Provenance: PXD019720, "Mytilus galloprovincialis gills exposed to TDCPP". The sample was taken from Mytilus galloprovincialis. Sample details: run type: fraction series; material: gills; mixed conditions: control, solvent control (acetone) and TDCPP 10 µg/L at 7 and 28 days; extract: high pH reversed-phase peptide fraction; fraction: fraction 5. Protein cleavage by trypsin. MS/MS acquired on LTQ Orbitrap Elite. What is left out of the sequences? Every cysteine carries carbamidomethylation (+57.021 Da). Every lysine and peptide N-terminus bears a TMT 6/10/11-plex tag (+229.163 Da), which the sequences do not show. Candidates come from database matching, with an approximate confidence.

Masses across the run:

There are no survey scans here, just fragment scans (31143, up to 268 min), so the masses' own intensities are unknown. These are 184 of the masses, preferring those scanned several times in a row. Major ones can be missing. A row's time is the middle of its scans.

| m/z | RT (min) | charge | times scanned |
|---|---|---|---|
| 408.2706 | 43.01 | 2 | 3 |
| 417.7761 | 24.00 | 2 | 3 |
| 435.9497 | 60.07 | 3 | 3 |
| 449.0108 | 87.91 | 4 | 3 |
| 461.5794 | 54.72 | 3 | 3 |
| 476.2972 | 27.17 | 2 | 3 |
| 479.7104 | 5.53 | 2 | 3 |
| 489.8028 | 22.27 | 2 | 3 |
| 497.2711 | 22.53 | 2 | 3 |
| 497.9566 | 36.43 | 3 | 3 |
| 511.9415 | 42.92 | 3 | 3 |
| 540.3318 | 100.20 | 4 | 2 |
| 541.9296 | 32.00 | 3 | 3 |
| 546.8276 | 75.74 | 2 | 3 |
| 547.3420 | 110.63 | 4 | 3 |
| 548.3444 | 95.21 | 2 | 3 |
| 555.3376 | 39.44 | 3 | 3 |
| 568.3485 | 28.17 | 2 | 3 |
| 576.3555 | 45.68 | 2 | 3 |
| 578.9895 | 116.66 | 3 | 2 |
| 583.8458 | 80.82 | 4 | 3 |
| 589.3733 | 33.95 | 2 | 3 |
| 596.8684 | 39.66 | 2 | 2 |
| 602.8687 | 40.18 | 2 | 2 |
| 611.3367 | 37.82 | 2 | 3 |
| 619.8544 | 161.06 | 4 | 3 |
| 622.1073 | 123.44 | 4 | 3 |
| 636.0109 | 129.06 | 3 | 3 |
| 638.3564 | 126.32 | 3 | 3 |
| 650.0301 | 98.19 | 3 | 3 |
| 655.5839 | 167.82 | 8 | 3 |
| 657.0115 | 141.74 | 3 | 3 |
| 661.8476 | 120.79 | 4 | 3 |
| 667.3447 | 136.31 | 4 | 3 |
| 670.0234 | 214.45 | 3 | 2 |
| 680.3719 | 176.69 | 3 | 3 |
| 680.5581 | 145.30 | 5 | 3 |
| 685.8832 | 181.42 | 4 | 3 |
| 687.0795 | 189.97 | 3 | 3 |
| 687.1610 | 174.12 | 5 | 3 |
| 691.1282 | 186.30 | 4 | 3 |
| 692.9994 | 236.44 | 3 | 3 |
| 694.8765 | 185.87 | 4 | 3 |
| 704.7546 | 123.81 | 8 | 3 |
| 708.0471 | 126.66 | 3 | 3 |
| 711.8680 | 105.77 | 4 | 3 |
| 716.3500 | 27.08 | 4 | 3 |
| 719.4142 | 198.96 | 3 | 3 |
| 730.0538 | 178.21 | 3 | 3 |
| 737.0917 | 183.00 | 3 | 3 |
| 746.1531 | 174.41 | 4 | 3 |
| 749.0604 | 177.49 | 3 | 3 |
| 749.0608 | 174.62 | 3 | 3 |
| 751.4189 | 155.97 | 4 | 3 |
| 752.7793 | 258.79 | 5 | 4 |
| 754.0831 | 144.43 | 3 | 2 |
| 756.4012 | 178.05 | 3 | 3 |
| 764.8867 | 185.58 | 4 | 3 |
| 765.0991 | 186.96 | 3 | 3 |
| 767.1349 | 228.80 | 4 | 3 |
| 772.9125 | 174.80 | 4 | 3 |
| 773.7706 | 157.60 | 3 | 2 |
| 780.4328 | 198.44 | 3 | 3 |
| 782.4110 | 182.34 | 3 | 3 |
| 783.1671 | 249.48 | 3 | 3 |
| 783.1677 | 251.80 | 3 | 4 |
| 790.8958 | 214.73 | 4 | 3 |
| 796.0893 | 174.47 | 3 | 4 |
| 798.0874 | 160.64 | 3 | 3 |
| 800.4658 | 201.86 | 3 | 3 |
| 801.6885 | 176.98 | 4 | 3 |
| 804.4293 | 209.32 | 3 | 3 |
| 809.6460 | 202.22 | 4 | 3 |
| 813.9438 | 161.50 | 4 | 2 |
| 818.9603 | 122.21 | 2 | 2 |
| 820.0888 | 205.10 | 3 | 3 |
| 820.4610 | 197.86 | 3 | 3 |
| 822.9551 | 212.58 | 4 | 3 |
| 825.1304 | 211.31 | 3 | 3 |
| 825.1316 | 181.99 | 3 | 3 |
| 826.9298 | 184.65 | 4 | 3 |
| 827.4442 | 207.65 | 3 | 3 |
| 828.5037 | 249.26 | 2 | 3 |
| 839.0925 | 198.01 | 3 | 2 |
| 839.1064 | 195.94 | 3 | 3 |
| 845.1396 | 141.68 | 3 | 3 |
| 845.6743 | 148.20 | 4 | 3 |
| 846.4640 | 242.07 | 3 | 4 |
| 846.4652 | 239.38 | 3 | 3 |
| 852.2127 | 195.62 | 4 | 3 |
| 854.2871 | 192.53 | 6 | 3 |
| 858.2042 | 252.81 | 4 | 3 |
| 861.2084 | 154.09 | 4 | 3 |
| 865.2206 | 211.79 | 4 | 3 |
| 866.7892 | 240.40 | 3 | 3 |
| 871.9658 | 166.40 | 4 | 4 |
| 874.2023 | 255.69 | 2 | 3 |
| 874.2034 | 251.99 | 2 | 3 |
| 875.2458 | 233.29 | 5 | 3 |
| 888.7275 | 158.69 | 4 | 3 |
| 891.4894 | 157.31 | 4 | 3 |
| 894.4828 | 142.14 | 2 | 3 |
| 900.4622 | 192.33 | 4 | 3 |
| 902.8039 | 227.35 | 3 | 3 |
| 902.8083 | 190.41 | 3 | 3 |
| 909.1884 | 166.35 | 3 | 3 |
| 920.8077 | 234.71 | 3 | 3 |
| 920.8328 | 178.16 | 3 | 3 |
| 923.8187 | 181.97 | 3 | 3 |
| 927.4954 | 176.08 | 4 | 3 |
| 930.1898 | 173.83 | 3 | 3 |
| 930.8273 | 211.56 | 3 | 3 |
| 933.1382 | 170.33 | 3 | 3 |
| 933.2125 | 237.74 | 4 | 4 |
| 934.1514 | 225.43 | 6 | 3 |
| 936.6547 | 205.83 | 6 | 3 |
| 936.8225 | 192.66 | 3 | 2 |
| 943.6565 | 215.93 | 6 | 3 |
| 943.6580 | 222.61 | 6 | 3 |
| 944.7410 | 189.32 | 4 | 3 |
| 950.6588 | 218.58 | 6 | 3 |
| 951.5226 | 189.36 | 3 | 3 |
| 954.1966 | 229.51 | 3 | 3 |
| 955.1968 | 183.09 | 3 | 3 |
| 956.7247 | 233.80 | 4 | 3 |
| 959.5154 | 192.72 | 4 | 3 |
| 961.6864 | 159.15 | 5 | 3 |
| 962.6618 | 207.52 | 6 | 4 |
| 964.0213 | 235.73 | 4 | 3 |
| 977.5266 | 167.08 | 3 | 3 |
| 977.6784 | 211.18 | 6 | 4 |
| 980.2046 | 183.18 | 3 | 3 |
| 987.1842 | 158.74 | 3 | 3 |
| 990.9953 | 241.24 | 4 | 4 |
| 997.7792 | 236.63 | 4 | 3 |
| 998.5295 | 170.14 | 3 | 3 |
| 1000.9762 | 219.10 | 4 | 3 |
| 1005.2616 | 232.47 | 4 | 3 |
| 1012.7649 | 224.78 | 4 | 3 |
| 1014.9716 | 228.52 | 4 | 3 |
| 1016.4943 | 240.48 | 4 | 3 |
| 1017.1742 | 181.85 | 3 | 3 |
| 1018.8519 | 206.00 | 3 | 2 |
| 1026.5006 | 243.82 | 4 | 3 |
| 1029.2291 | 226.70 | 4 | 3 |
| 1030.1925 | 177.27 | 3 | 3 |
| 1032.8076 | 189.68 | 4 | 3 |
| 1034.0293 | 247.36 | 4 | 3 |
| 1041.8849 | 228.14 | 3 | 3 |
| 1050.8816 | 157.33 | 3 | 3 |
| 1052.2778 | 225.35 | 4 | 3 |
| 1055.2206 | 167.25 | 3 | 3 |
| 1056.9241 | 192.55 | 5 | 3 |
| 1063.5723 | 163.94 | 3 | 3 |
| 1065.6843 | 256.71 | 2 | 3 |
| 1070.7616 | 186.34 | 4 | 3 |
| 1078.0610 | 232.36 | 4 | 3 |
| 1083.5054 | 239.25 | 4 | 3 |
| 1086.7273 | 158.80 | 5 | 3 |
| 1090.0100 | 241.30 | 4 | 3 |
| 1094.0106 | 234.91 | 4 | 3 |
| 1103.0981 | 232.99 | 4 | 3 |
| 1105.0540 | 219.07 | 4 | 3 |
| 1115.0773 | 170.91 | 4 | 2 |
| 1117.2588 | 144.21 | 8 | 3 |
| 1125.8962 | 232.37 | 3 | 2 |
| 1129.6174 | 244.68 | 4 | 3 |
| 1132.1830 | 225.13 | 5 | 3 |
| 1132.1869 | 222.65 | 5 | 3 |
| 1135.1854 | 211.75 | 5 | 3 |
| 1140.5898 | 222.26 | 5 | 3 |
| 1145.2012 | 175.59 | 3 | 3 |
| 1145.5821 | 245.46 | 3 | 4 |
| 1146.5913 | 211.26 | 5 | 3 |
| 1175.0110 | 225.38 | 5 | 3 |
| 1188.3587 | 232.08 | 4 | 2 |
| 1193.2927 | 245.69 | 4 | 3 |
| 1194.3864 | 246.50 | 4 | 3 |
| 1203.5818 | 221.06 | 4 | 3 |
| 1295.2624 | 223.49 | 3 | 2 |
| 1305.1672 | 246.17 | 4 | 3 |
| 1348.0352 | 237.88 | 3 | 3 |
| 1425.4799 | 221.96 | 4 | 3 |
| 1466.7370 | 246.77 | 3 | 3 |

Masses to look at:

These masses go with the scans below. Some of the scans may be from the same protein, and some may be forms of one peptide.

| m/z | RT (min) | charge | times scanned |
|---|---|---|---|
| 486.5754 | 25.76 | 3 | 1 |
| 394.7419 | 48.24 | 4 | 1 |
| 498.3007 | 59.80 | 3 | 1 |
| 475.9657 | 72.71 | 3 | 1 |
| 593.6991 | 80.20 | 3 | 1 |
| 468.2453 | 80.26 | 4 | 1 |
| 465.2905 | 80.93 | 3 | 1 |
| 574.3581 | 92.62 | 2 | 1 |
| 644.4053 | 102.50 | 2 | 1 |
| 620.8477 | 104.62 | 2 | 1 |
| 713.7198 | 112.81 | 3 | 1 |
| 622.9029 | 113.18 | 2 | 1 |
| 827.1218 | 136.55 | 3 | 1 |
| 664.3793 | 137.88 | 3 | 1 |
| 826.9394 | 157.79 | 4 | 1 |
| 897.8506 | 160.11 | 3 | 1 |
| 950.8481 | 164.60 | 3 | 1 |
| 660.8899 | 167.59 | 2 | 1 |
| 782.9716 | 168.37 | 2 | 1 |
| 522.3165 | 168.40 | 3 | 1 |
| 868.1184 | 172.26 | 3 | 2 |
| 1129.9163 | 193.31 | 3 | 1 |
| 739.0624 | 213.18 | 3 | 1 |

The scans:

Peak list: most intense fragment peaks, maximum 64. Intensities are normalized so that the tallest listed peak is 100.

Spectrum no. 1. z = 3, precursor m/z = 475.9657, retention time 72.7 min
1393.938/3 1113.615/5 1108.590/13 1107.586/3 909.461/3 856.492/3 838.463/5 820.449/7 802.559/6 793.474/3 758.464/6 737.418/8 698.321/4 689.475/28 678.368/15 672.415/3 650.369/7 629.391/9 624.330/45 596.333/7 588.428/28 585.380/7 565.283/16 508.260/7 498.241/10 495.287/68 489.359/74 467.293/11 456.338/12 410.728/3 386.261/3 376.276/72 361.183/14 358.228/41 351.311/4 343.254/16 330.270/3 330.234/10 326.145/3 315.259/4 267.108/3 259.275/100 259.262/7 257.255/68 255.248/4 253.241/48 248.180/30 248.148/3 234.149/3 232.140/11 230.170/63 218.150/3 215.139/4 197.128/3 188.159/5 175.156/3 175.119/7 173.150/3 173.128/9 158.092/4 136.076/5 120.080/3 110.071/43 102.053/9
Assignments:
y1 376.276
y2 489.359
y3 588.428
y4 689.475
y5 802.559
b1 358.228
b2 495.287
b2^2+ 248.148
b3 624.330
b4 737.418
b5 838.463
b5-18 820.449
b5-18^2+ 410.728
a1 330.234
a2 467.293
a3 596.333
LT-18 internal 197.128
LT internal 215.139
HE internal 267.108
H immonium 110.071
tag ion 230.170
Peptide: QHELTVIK (0.99)
From: Dynein regulatory complex protein 9 (MGAL_10B002165, A0A8B6BYY8)

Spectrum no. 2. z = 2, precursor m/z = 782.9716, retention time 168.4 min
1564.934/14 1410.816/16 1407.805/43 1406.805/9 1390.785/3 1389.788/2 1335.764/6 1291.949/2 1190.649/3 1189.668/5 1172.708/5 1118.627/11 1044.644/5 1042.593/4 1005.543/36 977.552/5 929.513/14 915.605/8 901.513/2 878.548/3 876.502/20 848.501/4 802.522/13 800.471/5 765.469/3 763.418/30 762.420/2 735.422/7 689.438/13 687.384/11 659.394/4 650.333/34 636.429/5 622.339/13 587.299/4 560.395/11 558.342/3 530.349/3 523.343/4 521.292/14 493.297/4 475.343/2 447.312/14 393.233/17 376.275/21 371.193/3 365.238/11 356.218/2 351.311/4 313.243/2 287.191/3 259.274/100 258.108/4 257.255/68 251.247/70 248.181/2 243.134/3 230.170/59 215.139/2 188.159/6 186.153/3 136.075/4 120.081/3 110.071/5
Assignments:
y1 376.275
y2 447.312
y3 560.395
y4 689.438
y5 802.522
y6 915.605
y7 1044.644
y8 1172.708
b1 393.233
b2 521.292
b3 650.333
b4 763.418
b5 876.502
b6 1005.543
b7 1118.627
b8 1189.668
a1 365.238
a2 493.297
a3 622.339
a4 735.422
a5 848.501
a6 977.552
prec 1564.934
ELL internal 356.218
QEL internal 371.193
Y immonium 136.075
tag ion 230.170
Peptide: YQELLELAK (0.99)
From: Spectrin beta chain (MGAL_10B079156, A0A8B6DFL6)

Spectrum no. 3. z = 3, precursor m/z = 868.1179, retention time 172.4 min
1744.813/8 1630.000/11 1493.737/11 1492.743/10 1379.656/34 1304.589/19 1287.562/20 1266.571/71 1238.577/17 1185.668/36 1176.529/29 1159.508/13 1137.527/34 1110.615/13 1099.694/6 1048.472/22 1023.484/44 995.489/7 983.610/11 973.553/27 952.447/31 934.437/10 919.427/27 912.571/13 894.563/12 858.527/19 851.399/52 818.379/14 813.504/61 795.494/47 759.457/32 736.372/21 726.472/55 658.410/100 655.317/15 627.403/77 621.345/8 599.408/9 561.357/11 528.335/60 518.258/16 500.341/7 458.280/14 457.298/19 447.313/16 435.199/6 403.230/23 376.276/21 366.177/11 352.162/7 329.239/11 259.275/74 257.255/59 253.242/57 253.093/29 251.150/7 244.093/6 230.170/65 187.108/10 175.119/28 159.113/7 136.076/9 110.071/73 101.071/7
Assignments:
y1 175.119
y3 403.230
y4 518.258
y5 655.317
y6 818.379
y7 919.427
y8 1048.472
y9 1176.529
y10 1304.589
b1 329.239
b2 457.298
b3 528.335
b4 627.403
b5 726.472
b6 813.504
b7 912.571
b8 983.610
b10 1185.668
y9-17 1159.508
y10-17 1287.562
b6-18 795.494
b7-18 894.563
a3 500.341
a4 599.408
VS-28 internal 159.113
VS internal 187.108
HD internal 253.093
HDI internal 366.177
Q immonium 101.071
H immonium 110.071
Y immonium 136.076
tag ion 230.170
Peptide: VQAVVSVASDLQQETYHDIDR (0.99)
From: Spectrin beta chain (MGAL_10B079156, A0A8B6DFL6)
Likely interfering peptide: LDYDDTANELLHDVTPNAK (3+), giving y1 376.276, y2 447.313, b2 458.280, y3 561.357, b3 621.345, y4 658.410, b4 736.372, y5 759.457, b5 851.399, y6 858.527, b6 952.447, y7 973.553, b7 1023.484, y8 1110.615, b8 1137.527, b9 1266.571, b10 1379.656, b11 1492.743

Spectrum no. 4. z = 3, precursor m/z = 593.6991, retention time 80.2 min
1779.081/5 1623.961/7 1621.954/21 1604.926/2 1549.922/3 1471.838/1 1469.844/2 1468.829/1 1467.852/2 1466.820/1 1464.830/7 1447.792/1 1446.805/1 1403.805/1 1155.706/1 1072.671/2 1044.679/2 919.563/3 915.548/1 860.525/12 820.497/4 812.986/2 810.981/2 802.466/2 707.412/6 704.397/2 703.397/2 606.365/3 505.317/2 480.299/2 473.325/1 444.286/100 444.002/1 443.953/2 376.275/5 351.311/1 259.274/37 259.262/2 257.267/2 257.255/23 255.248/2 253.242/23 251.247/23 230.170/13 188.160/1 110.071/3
Assignments:
y1 376.275
y2 505.317
y3 606.365
y4 707.412
y5 820.497
y6 919.563
b4 860.525
b5^2+ 480.299
b6 1072.671
b9 1403.805
b7-18 1155.706
a6 1044.679
prec 1779.081
tag ion 230.170
Peptide: GTKDVLTTEK (0.90)
From: PNPLA domain-containing protein (MGAL_10B089083, A0A8B6FL44)

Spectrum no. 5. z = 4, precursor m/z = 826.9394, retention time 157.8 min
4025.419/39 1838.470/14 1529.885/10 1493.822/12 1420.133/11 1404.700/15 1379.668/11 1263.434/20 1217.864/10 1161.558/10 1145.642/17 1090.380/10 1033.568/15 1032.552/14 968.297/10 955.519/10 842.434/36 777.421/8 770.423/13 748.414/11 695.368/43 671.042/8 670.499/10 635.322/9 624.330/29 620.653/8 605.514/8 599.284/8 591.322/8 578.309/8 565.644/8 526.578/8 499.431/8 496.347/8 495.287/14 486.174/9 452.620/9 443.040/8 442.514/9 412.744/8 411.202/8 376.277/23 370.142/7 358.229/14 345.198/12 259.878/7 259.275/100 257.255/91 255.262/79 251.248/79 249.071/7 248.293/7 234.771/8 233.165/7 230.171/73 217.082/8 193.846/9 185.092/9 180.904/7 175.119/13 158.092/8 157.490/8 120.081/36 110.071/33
Assignments:
y1 175.119
y5 635.322
y6 748.414
y9 1032.552
y10 1145.642
b1 358.229
b2 495.287
b3 624.330
b4 695.368
b5 842.434
b6 955.519
y1-17 158.092
H immonium 110.071
F immonium 120.081
tag ion 230.171
Peptide: QHEAFITTTDANDEKINAVLQFANR (0.90)
From: Spectrin beta chain (MGAL_10B079156, A0A8B6DFL6)

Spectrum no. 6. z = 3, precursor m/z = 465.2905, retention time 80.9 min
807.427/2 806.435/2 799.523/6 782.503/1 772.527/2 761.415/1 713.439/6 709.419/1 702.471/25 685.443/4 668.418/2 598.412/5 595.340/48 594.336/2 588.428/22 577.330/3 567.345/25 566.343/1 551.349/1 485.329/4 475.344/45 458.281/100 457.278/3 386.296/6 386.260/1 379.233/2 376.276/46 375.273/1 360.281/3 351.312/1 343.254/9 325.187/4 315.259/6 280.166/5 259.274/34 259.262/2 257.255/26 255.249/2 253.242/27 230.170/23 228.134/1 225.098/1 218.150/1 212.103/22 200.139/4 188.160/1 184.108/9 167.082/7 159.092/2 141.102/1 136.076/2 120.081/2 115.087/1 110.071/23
Assignments:
y1 376.276
y2 475.344
y3 588.428
y4 702.471
y5 799.523
b1 343.254
b2 458.281
b3 595.340
b5 806.435
y4-17 685.443
y5-17 782.503
b3-18 577.330
a1 315.259
a3 567.345
PN-28 internal 184.108
NI-28 internal 200.139
PN internal 212.103
NI internal 228.134
PNI internal 325.187
H immonium 110.071
tag ion 230.170
Peptide: LDHPNIVK (0.99)
From: non-specific serine/threonine protein kinase (MGAL_10B037086, A0A8B6CJ65)

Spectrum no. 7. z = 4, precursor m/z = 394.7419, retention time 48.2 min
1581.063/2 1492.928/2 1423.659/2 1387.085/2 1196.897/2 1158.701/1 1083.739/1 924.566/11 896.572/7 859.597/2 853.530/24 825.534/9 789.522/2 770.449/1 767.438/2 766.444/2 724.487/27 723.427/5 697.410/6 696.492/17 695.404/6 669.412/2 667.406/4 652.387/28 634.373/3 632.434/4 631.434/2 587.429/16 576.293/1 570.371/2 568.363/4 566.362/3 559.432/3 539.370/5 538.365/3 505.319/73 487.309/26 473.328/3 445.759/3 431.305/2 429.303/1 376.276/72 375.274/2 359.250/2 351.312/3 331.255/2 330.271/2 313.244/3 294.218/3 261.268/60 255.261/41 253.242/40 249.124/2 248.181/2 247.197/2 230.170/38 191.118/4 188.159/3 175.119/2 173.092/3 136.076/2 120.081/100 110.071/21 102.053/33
Assignments:
y1 376.276
y2 505.319
y3 652.387
y4 723.427
b1 587.429
b1^2+ 294.218
b2 724.487
b3 853.530
b4 924.566
y1-17 359.250
y2-18 487.309
y3-18 634.373
a1 559.432
a2 696.492
a3 825.534
a4 896.572
H immonium 110.071
F immonium 120.081
tag ion 230.170
Peptide: KHEAFEK (0.99)
From: Spectrin beta chain (MGAL_10B079156, A0A8B6DFL6)

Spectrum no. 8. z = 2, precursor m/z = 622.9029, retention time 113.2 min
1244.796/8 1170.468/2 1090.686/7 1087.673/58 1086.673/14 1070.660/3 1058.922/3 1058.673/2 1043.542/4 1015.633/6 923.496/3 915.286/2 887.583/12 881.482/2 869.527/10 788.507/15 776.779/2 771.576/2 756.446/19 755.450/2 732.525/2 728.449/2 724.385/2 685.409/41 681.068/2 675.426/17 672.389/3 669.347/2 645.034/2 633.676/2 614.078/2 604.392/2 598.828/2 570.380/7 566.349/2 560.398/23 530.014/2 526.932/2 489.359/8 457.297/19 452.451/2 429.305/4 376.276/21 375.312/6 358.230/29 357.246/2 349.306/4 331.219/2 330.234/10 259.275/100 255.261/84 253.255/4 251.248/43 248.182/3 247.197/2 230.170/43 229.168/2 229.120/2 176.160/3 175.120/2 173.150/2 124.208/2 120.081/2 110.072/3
Assignments:
y1 376.276
y2 489.359
y3 560.398
y4 675.426
y5 788.507
y6 887.583
b1 358.230
b2 457.297
b3 570.380
b4 685.409
b5 756.446
b6 869.527
a1 330.234
a2 429.305
a5 728.449
prec 1244.796
tag ion 230.170
Peptide: QVLDAIK (0.75) or QVLDALK (0.15)
From: Large ribosomal subunit protein eL6 (MGAL_10B089532, A0A8B6EI40)

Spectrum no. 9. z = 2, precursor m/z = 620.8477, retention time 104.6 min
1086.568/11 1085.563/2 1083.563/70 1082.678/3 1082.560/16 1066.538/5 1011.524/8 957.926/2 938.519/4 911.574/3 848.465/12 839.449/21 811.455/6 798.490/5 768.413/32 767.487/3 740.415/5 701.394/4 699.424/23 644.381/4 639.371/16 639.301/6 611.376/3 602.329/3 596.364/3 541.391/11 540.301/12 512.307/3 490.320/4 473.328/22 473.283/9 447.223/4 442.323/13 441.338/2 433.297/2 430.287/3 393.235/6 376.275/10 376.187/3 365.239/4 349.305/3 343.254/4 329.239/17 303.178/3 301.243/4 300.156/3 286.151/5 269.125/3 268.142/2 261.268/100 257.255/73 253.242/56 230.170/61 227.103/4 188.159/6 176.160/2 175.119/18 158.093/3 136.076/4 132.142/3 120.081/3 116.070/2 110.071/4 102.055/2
Assignments:
y1 175.119
y2 303.178
y4 473.283
y5 602.329
y6 701.394
y7 848.465
b1 393.235
b2 540.301
b3 639.371
b4 768.413
b5 839.449
b6 938.519
y1-17 158.093
y2-17 286.151
a1 365.239
a2 512.307
a3 611.376
a4 740.415
a5 811.455
VEA internal 300.156
FVE internal 376.187
FVEA internal 447.223
E immonium 102.055
F immonium 120.081
Y immonium 136.076
tag ion 230.170
Peptide: YFVEAVQR (0.99)
From: 2'-phosphotransferase (MGAL_10B047839, A0A8B6BXR1)

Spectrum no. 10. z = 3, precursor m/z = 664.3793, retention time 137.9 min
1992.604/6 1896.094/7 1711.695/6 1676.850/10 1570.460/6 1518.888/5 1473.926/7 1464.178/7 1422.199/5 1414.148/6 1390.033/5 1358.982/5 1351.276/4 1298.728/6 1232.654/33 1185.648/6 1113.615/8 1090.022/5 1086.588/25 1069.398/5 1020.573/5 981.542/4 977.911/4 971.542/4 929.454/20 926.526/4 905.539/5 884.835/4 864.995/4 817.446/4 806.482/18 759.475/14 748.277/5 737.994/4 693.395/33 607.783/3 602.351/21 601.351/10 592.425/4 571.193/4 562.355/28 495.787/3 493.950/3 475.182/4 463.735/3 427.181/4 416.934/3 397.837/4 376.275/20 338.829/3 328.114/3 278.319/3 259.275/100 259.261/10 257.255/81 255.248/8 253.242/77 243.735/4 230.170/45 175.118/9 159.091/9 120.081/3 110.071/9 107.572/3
Assignments:
y1 376.275
y2 562.355
y3 693.395
y4 806.482
y5 905.539
y6 1020.573
y8 1232.654
b3 759.475
b6 1086.588
b7 1185.648
b8 1298.728
DPD internal 328.114
PDDV internal 427.181
W immonium 159.091
tag ion 230.170
Peptide: GKDPDDVLMWK (0.99)
From: methylmalonyl-CoA mutase (MGAL_10B076692, A0A8B6HIH7)

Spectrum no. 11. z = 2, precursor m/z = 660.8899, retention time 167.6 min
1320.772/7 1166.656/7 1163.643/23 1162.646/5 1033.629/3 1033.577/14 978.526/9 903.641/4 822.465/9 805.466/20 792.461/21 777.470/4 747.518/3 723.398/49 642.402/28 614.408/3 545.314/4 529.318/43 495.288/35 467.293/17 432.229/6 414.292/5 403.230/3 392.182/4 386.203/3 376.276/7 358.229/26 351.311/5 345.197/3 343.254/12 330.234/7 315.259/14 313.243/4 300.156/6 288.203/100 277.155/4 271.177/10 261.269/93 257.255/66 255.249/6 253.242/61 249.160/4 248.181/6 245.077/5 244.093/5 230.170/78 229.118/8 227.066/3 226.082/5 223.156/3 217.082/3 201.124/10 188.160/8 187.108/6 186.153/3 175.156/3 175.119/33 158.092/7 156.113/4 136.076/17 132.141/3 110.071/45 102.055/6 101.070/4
Assignments:
y1 175.119
y2 288.203
y3 403.230
y6 792.461
y8 978.526
b1 343.254
b2 414.292
b3 529.318
b4 642.402
b5 805.466
b7 1033.577
y1-17 158.092
y2-17 271.177
y3-17 386.203
a1 315.259
a4 614.408
a5 777.470
prec 1320.772
ADL internal 300.156
DLY internal 392.182
Y immonium 136.076
tag ion 230.170
Peptide: IADLYIDLR (0.99)
From: Spectrin beta chain (MGAL_10B079156, A0A8B6DFL6)

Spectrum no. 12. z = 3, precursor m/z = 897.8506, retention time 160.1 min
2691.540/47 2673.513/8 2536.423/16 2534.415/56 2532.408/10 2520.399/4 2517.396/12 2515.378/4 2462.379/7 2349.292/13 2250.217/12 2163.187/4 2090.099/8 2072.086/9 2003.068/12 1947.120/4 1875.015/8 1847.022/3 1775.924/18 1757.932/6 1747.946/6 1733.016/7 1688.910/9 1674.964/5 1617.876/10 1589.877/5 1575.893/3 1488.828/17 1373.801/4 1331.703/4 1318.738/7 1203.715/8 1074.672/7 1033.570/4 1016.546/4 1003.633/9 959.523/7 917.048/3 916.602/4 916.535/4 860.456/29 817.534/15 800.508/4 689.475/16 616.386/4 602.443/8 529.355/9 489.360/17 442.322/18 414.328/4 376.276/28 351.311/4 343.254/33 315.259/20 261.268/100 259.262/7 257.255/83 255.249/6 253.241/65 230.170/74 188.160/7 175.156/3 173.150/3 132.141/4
Assignments:
y1 376.276
y2 489.360
y3 602.443
y4 689.475
y5 817.534
y6 916.602
y7 1003.633
y8 1074.672
y9 1203.715
y10 1318.738
y12 1733.016
y14 1947.120
y16 2163.187
y17 2250.217
y18 2349.292
b1 343.254
b2 442.322
b3 529.355
b4 616.386
b6 860.456
b7 959.523
b8 1016.546
b9 1373.801
b10 1488.828
b11 1617.876
b12 1688.910
b14 1875.015
b15 2003.068
b16 2090.099
y5-17 800.508
b13-18 1757.932
b16-18 2072.086
a1 315.259
a2 414.328
a11 1589.877
a14 1847.022
prec 2691.540
tag ion 230.170
Peptide: LVSSEDVGKDEASVQSLLK (0.99)
From: Spectrin beta chain (MGAL_10B079156, A0A8B6DFL6)

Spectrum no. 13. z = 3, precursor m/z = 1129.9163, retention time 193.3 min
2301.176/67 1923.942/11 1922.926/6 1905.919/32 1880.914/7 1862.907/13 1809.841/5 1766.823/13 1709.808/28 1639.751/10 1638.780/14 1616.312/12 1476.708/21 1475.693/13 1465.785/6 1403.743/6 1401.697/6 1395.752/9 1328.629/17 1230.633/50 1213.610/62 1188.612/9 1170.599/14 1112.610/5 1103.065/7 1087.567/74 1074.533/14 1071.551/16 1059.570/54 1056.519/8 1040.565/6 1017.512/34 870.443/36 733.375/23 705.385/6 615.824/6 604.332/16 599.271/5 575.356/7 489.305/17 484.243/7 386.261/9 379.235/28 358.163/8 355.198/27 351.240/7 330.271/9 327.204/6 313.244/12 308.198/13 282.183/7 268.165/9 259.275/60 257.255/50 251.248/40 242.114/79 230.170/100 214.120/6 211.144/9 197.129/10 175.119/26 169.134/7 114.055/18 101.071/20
Assignments: no ion series assigned
Peptide: no peptide assigned

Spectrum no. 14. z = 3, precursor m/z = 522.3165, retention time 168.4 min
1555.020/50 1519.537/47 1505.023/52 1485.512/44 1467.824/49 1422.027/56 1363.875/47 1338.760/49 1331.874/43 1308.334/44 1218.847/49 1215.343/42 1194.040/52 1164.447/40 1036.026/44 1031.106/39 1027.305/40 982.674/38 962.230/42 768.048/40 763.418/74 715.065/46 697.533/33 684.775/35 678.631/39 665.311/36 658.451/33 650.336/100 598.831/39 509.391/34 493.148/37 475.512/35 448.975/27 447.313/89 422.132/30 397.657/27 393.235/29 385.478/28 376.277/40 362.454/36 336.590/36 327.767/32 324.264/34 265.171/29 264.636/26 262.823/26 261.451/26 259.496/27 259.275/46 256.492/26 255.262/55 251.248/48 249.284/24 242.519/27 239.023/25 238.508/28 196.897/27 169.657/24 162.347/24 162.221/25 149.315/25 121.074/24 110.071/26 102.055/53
The same neutral mass as scan 2, at another charge and at about the same time. Recurring here: that scan's b1, b3, b4, y1 and y2.
Assignments:
y1 376.277
y2 447.313
b1 393.235
b3 650.336
b4 763.418
E immonium 102.055
Peptide: YQELLELAK (0.90)
From: Spectrin beta chain (MGAL_10B079156, A0A8B6DFL6)

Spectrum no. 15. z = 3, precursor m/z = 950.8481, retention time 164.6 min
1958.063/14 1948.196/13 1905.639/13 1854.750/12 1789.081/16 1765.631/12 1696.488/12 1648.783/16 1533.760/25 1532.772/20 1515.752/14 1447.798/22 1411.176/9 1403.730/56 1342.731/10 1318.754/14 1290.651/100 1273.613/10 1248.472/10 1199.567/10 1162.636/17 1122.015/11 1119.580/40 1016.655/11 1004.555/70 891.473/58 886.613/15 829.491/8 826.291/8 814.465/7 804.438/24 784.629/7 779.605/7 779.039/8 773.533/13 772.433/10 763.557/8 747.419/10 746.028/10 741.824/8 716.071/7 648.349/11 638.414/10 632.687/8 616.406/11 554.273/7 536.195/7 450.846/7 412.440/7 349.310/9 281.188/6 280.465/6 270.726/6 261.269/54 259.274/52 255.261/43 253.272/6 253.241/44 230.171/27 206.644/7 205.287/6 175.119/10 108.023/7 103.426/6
Assignments:
y1 175.119
y5 648.349
y6 747.419
y7 804.438
y8 891.473
y9 1004.555
y10 1119.580
y12 1290.651
y13 1403.730
y14 1532.772
b3 773.533
b4 886.613
b8 1318.754
b9 1447.798
y12-17 1273.613
y14-17 1515.752
b10-17^2+ 772.433
tag ion 230.171
Peptide: SKVIESTDELGNDLSGVMTLQR (0.99)
From: Spectrin beta chain (MGAL_10B079156, A0A8B6DFL6)

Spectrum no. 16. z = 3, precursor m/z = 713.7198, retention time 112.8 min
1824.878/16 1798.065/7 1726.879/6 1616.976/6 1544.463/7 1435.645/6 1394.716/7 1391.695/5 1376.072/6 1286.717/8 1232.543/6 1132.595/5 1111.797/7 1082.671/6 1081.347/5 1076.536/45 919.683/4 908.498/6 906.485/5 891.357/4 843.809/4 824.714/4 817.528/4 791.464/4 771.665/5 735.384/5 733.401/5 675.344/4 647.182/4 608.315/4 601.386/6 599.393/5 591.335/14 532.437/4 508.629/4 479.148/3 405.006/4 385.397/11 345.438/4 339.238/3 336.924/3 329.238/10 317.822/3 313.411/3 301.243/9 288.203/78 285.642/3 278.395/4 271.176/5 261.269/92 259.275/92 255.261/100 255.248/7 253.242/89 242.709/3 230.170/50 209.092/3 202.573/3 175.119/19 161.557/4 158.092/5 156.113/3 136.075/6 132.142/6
Assignments:
y1 175.119
y2 288.203
y6 675.344
y11 1076.536
b1 329.238
b3 591.335
y1-17 158.092
y2-17 271.176
a1 301.243
FDKD internal 735.384
tag ion 230.170
Peptide: VFDKDGSGSISANDLR (0.90)
From: Calmodulin (MGAL_10B057625, A0A8B6GK23)

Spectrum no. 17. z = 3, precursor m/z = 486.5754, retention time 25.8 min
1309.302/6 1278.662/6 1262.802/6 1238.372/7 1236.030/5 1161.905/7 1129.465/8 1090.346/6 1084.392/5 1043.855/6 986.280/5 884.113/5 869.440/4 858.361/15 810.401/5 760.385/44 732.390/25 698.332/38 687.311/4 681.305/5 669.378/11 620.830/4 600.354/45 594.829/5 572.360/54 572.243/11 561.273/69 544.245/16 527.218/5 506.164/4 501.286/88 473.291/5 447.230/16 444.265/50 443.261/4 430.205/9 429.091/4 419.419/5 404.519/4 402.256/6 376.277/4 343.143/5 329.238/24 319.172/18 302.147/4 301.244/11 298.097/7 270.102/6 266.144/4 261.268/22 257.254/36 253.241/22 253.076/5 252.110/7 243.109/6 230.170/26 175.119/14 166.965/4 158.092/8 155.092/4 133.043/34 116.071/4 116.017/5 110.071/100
Assignments:
y1 175.119
y3 319.172
y4 447.230
y5 561.273
y6 698.332
y7 858.361
b1 329.238
b2 444.265
b3 501.286
b4 600.354
b5 760.385
y1-17 158.092
y3-17 302.147
y4-17 430.205
y5-17 544.245
y6-17 681.305
a1 301.244
a3 473.291
a4 572.360
a5 732.390
NQ internal 243.109
HN internal 252.110
CH-28 internal 270.102
CH internal 298.097
H immonium 110.071
C(cam) immonium 133.043
tag ion 230.170
Peptide: VN(deam)GVCHNQGSR (0.99)
From: Uncharacterized protein (MGAL_10B001637, A0A8B6CB58)

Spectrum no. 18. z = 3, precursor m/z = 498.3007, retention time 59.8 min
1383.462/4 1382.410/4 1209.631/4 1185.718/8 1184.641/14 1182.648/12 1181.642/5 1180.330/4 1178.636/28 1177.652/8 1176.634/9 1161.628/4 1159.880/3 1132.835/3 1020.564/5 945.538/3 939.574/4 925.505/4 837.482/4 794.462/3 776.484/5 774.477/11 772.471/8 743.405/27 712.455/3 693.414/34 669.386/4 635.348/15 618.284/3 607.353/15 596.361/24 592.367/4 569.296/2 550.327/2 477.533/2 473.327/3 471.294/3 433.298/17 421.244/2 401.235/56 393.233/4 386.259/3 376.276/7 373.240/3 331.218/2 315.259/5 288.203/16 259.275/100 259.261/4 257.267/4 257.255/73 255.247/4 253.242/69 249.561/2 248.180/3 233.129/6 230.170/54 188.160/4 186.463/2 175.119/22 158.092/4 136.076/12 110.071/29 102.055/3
Assignments: no ion series assigned
Peptide: unidentified

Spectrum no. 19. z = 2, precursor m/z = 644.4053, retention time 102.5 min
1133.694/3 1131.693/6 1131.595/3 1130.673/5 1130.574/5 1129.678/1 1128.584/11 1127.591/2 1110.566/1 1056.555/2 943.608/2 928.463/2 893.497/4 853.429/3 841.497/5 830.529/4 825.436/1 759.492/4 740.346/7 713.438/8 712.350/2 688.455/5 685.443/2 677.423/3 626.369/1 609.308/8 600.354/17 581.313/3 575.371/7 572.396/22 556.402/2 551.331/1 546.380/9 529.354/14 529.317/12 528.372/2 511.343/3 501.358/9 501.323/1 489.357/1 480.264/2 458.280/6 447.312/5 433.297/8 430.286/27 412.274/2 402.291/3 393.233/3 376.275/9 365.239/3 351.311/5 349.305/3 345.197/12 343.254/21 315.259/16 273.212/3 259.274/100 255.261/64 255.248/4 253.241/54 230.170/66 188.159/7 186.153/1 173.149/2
Assignments:
y1 376.275
y2 447.312
y3 575.371
y4 688.455
y5 759.492
y6 830.529
y7 943.608
b1 345.197
b2 458.280
b3 529.317
b4 600.354
b5 713.438
b6 841.497
a2 430.286
a3 501.323
a5 685.443
tag ion 230.170
Peptide: DLAAIQAK (0.99)
From: Spectrin beta chain (MGAL_10B079156, A0A8B6DFL6)
Likely interfering peptide: YSEMIGK (2+), giving y2 433.297, b2 480.264, y3 546.380, b3 609.308, y4 677.423, b4 740.346, b5 853.429, y6 893.497

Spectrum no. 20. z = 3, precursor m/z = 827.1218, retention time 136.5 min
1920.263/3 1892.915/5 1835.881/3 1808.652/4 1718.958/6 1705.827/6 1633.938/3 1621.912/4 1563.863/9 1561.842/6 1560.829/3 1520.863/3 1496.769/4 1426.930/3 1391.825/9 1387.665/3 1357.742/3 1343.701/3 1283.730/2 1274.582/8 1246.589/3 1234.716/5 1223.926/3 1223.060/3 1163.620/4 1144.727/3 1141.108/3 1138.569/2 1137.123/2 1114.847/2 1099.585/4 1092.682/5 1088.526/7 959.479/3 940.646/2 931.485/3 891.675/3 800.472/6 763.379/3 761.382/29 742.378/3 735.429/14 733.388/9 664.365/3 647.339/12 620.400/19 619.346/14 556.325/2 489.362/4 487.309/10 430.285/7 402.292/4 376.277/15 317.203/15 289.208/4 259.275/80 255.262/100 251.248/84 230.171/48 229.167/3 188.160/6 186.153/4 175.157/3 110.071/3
Assignments:
y1 376.277
y2 489.362
y3 620.400
y4 735.429
y5 1092.682
y8 1391.825
y9 1520.863
y10 1621.912
y11 1718.958
b1 317.203
b2 430.285
b3 487.309
b4 647.339
b5 761.382
b7 959.479
b8 1088.526
b10 1274.582
b11 1387.665
a1 289.208
a2 402.292
a4 619.346
a5 733.388
a7 931.485
a10 1246.589
tag ion 230.171
Peptide: SLGCNPTEGELKDMIK (0.99)
From: Calmodulin (MGAL_10B057625, A0A8B6GK23)

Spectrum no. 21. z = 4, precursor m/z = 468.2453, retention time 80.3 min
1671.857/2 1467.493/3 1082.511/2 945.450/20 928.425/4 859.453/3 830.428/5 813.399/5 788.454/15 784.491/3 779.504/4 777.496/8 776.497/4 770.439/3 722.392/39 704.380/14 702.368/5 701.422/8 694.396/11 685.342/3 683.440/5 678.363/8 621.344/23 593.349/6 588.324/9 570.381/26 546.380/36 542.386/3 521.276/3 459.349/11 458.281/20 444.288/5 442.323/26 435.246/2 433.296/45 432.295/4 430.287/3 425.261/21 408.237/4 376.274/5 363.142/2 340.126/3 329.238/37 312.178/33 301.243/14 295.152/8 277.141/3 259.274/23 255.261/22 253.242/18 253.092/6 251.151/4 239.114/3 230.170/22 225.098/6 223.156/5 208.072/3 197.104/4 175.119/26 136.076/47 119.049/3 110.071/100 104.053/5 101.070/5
Assignments:
y1 175.119
y2 312.178
y3 425.261
y4 588.324
y5 702.368
y6 830.428
y7 945.450
y8 1082.511
b1 329.238
b2 442.323
b3 570.381
b4 701.422
b5 788.454
y2-17 295.152
y3-17 408.237
y5-17 685.342
y6-17 813.399
y7-17 928.425
b5-18 770.439
a1 301.243
a3 542.386
SH-28 internal 197.104
LH-28 internal 223.156
SH internal 225.098
LH internal 251.151
HD internal 253.092
SHD internal 340.126
Q immonium 101.070
M immonium 104.053
H immonium 110.071
Y immonium 136.076
tag ion 230.170
Peptide: VLQMSHDQNYLHR (0.99)
From: Serine/threonine-protein phosphatase 2A regulatory subunit A (MGAL_10B028679, A0A8B6HB25)

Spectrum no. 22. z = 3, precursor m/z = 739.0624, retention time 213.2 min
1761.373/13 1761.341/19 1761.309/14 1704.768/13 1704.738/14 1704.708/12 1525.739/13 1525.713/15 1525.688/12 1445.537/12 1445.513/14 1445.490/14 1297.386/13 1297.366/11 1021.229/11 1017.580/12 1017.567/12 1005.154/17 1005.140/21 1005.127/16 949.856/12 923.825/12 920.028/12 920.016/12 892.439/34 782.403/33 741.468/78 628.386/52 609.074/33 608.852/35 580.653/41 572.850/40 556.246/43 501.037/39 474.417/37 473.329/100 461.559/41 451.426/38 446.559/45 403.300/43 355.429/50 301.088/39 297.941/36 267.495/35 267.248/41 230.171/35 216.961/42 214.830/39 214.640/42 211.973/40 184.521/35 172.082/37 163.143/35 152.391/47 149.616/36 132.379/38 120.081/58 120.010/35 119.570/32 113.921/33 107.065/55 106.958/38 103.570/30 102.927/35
Assignments:
y2 473.329
b4 628.386
b5 741.468
b7 1017.580
F immonium 120.081
tag ion 230.171
Peptide: IIGDIFEYTSENMPK (0.90)
From: methylmalonyl-CoA mutase (MGAL_10B076692, A0A8B6HIH7)

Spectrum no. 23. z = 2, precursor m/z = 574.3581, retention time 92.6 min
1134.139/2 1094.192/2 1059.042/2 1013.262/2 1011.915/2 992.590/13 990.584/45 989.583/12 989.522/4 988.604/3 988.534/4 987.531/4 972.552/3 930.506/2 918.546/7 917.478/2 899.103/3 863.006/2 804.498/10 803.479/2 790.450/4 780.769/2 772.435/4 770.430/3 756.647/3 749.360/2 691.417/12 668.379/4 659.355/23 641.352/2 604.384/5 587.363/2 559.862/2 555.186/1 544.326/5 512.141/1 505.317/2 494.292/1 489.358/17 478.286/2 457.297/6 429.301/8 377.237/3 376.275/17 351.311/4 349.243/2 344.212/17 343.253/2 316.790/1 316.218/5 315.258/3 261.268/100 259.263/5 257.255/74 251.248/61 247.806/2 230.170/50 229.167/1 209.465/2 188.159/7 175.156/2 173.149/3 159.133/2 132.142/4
Assignments: no ion series assigned
Peptide: unknown

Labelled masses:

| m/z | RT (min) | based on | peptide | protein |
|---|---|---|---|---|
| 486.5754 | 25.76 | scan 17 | VN(deam)GVCHNQGSR | Uncharacterized protein (A0A8B6CB58) |
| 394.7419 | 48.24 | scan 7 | KHEAFEK | Spectrin beta chain (A0A8B6DFL6) |
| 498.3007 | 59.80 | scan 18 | unlabelled | - |
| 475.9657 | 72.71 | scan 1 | QHELTVIK | Dynein regulatory complex protein 9 (A0A8B6BYY8) |
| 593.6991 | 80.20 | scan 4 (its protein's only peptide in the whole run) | GTKDVLTTEK | PNPLA domain-containing protein (A0A8B6FL44) (rests on one peptide) |
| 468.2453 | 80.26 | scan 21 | VLQMSHDQNYLHR | Serine/threonine-protein phosphatase 2A regulatory subunit A (A0A8B6HB25) |
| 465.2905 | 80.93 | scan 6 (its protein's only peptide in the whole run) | LDHPNIVK | non-specific serine/threonine protein kinase (A0A8B6CJ65) (rests on one peptide) |
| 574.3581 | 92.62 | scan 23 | unlabelled | - |
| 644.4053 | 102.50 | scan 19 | DLAAIQAK | Spectrin beta chain (A0A8B6DFL6) |
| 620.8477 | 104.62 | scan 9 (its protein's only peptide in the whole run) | YFVEAVQR | 2'-phosphotransferase (A0A8B6BXR1) (rests on one peptide) |
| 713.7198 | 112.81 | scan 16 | VFDKDGSGSISANDLR | Calmodulin (A0A8B6GK23) |
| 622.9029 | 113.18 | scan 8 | QVLDAIK (I or L uncertain) | Large ribosomal subunit protein eL6 (A0A8B6EI40) |
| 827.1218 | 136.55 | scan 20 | SLGCNPTEGELKDMIK | Calmodulin (A0A8B6GK23) |
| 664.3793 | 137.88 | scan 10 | GKDPDDVLMWK | methylmalonyl-CoA mutase (A0A8B6HIH7) |
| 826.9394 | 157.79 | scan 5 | QHEAFITTTDANDEKINAVLQFANR | Spectrin beta chain (A0A8B6DFL6) |
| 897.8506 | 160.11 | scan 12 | LVSSEDVGKDEASVQSLLK | Spectrin beta chain (A0A8B6DFL6) |
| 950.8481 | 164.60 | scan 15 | SKVIESTDELGNDLSGVMTLQR | Spectrin beta chain (A0A8B6DFL6) |
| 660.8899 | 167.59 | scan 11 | IADLYIDLR | Spectrin beta chain (A0A8B6DFL6) |
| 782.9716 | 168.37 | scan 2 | YQELLELAK | Spectrin beta chain (A0A8B6DFL6) |
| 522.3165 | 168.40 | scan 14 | YQELLELAK | Spectrin beta chain (A0A8B6DFL6) |
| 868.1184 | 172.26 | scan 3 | VQAVVSVASDLQQETYHDIDR | Spectrin beta chain (A0A8B6DFL6) |
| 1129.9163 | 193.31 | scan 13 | unlabelled | - |
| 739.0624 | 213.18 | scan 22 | IIGDIFEYTSENMPK | methylmalonyl-CoA mutase (A0A8B6HIH7) |

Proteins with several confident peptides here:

- Scans 2, 3, 5, 7, 11, 12, 14, 15 and 19: 8 peptides of Spectrin beta chain (MGAL_10B079156, A0A8B6DFL6). These scans cover residues 69-77, 473-493, 765-783, 830-838, 974-995, 1003-1010, 1209-1233 and 2065-2071 of its 2427 residues.
- Scans 10 and 22: 2 peptides of methylmalonyl-CoA mutase (MGAL_10B076692, A0A8B6HIH7). These scans cover residues 47-57 and 236-250 of its 746 residues.
- Scans 16 and 20: 2 peptides of Calmodulin (MGAL_10B057625, A0A8B6GK23). These scans cover residues 39-54 and 409-424 of its 850 residues.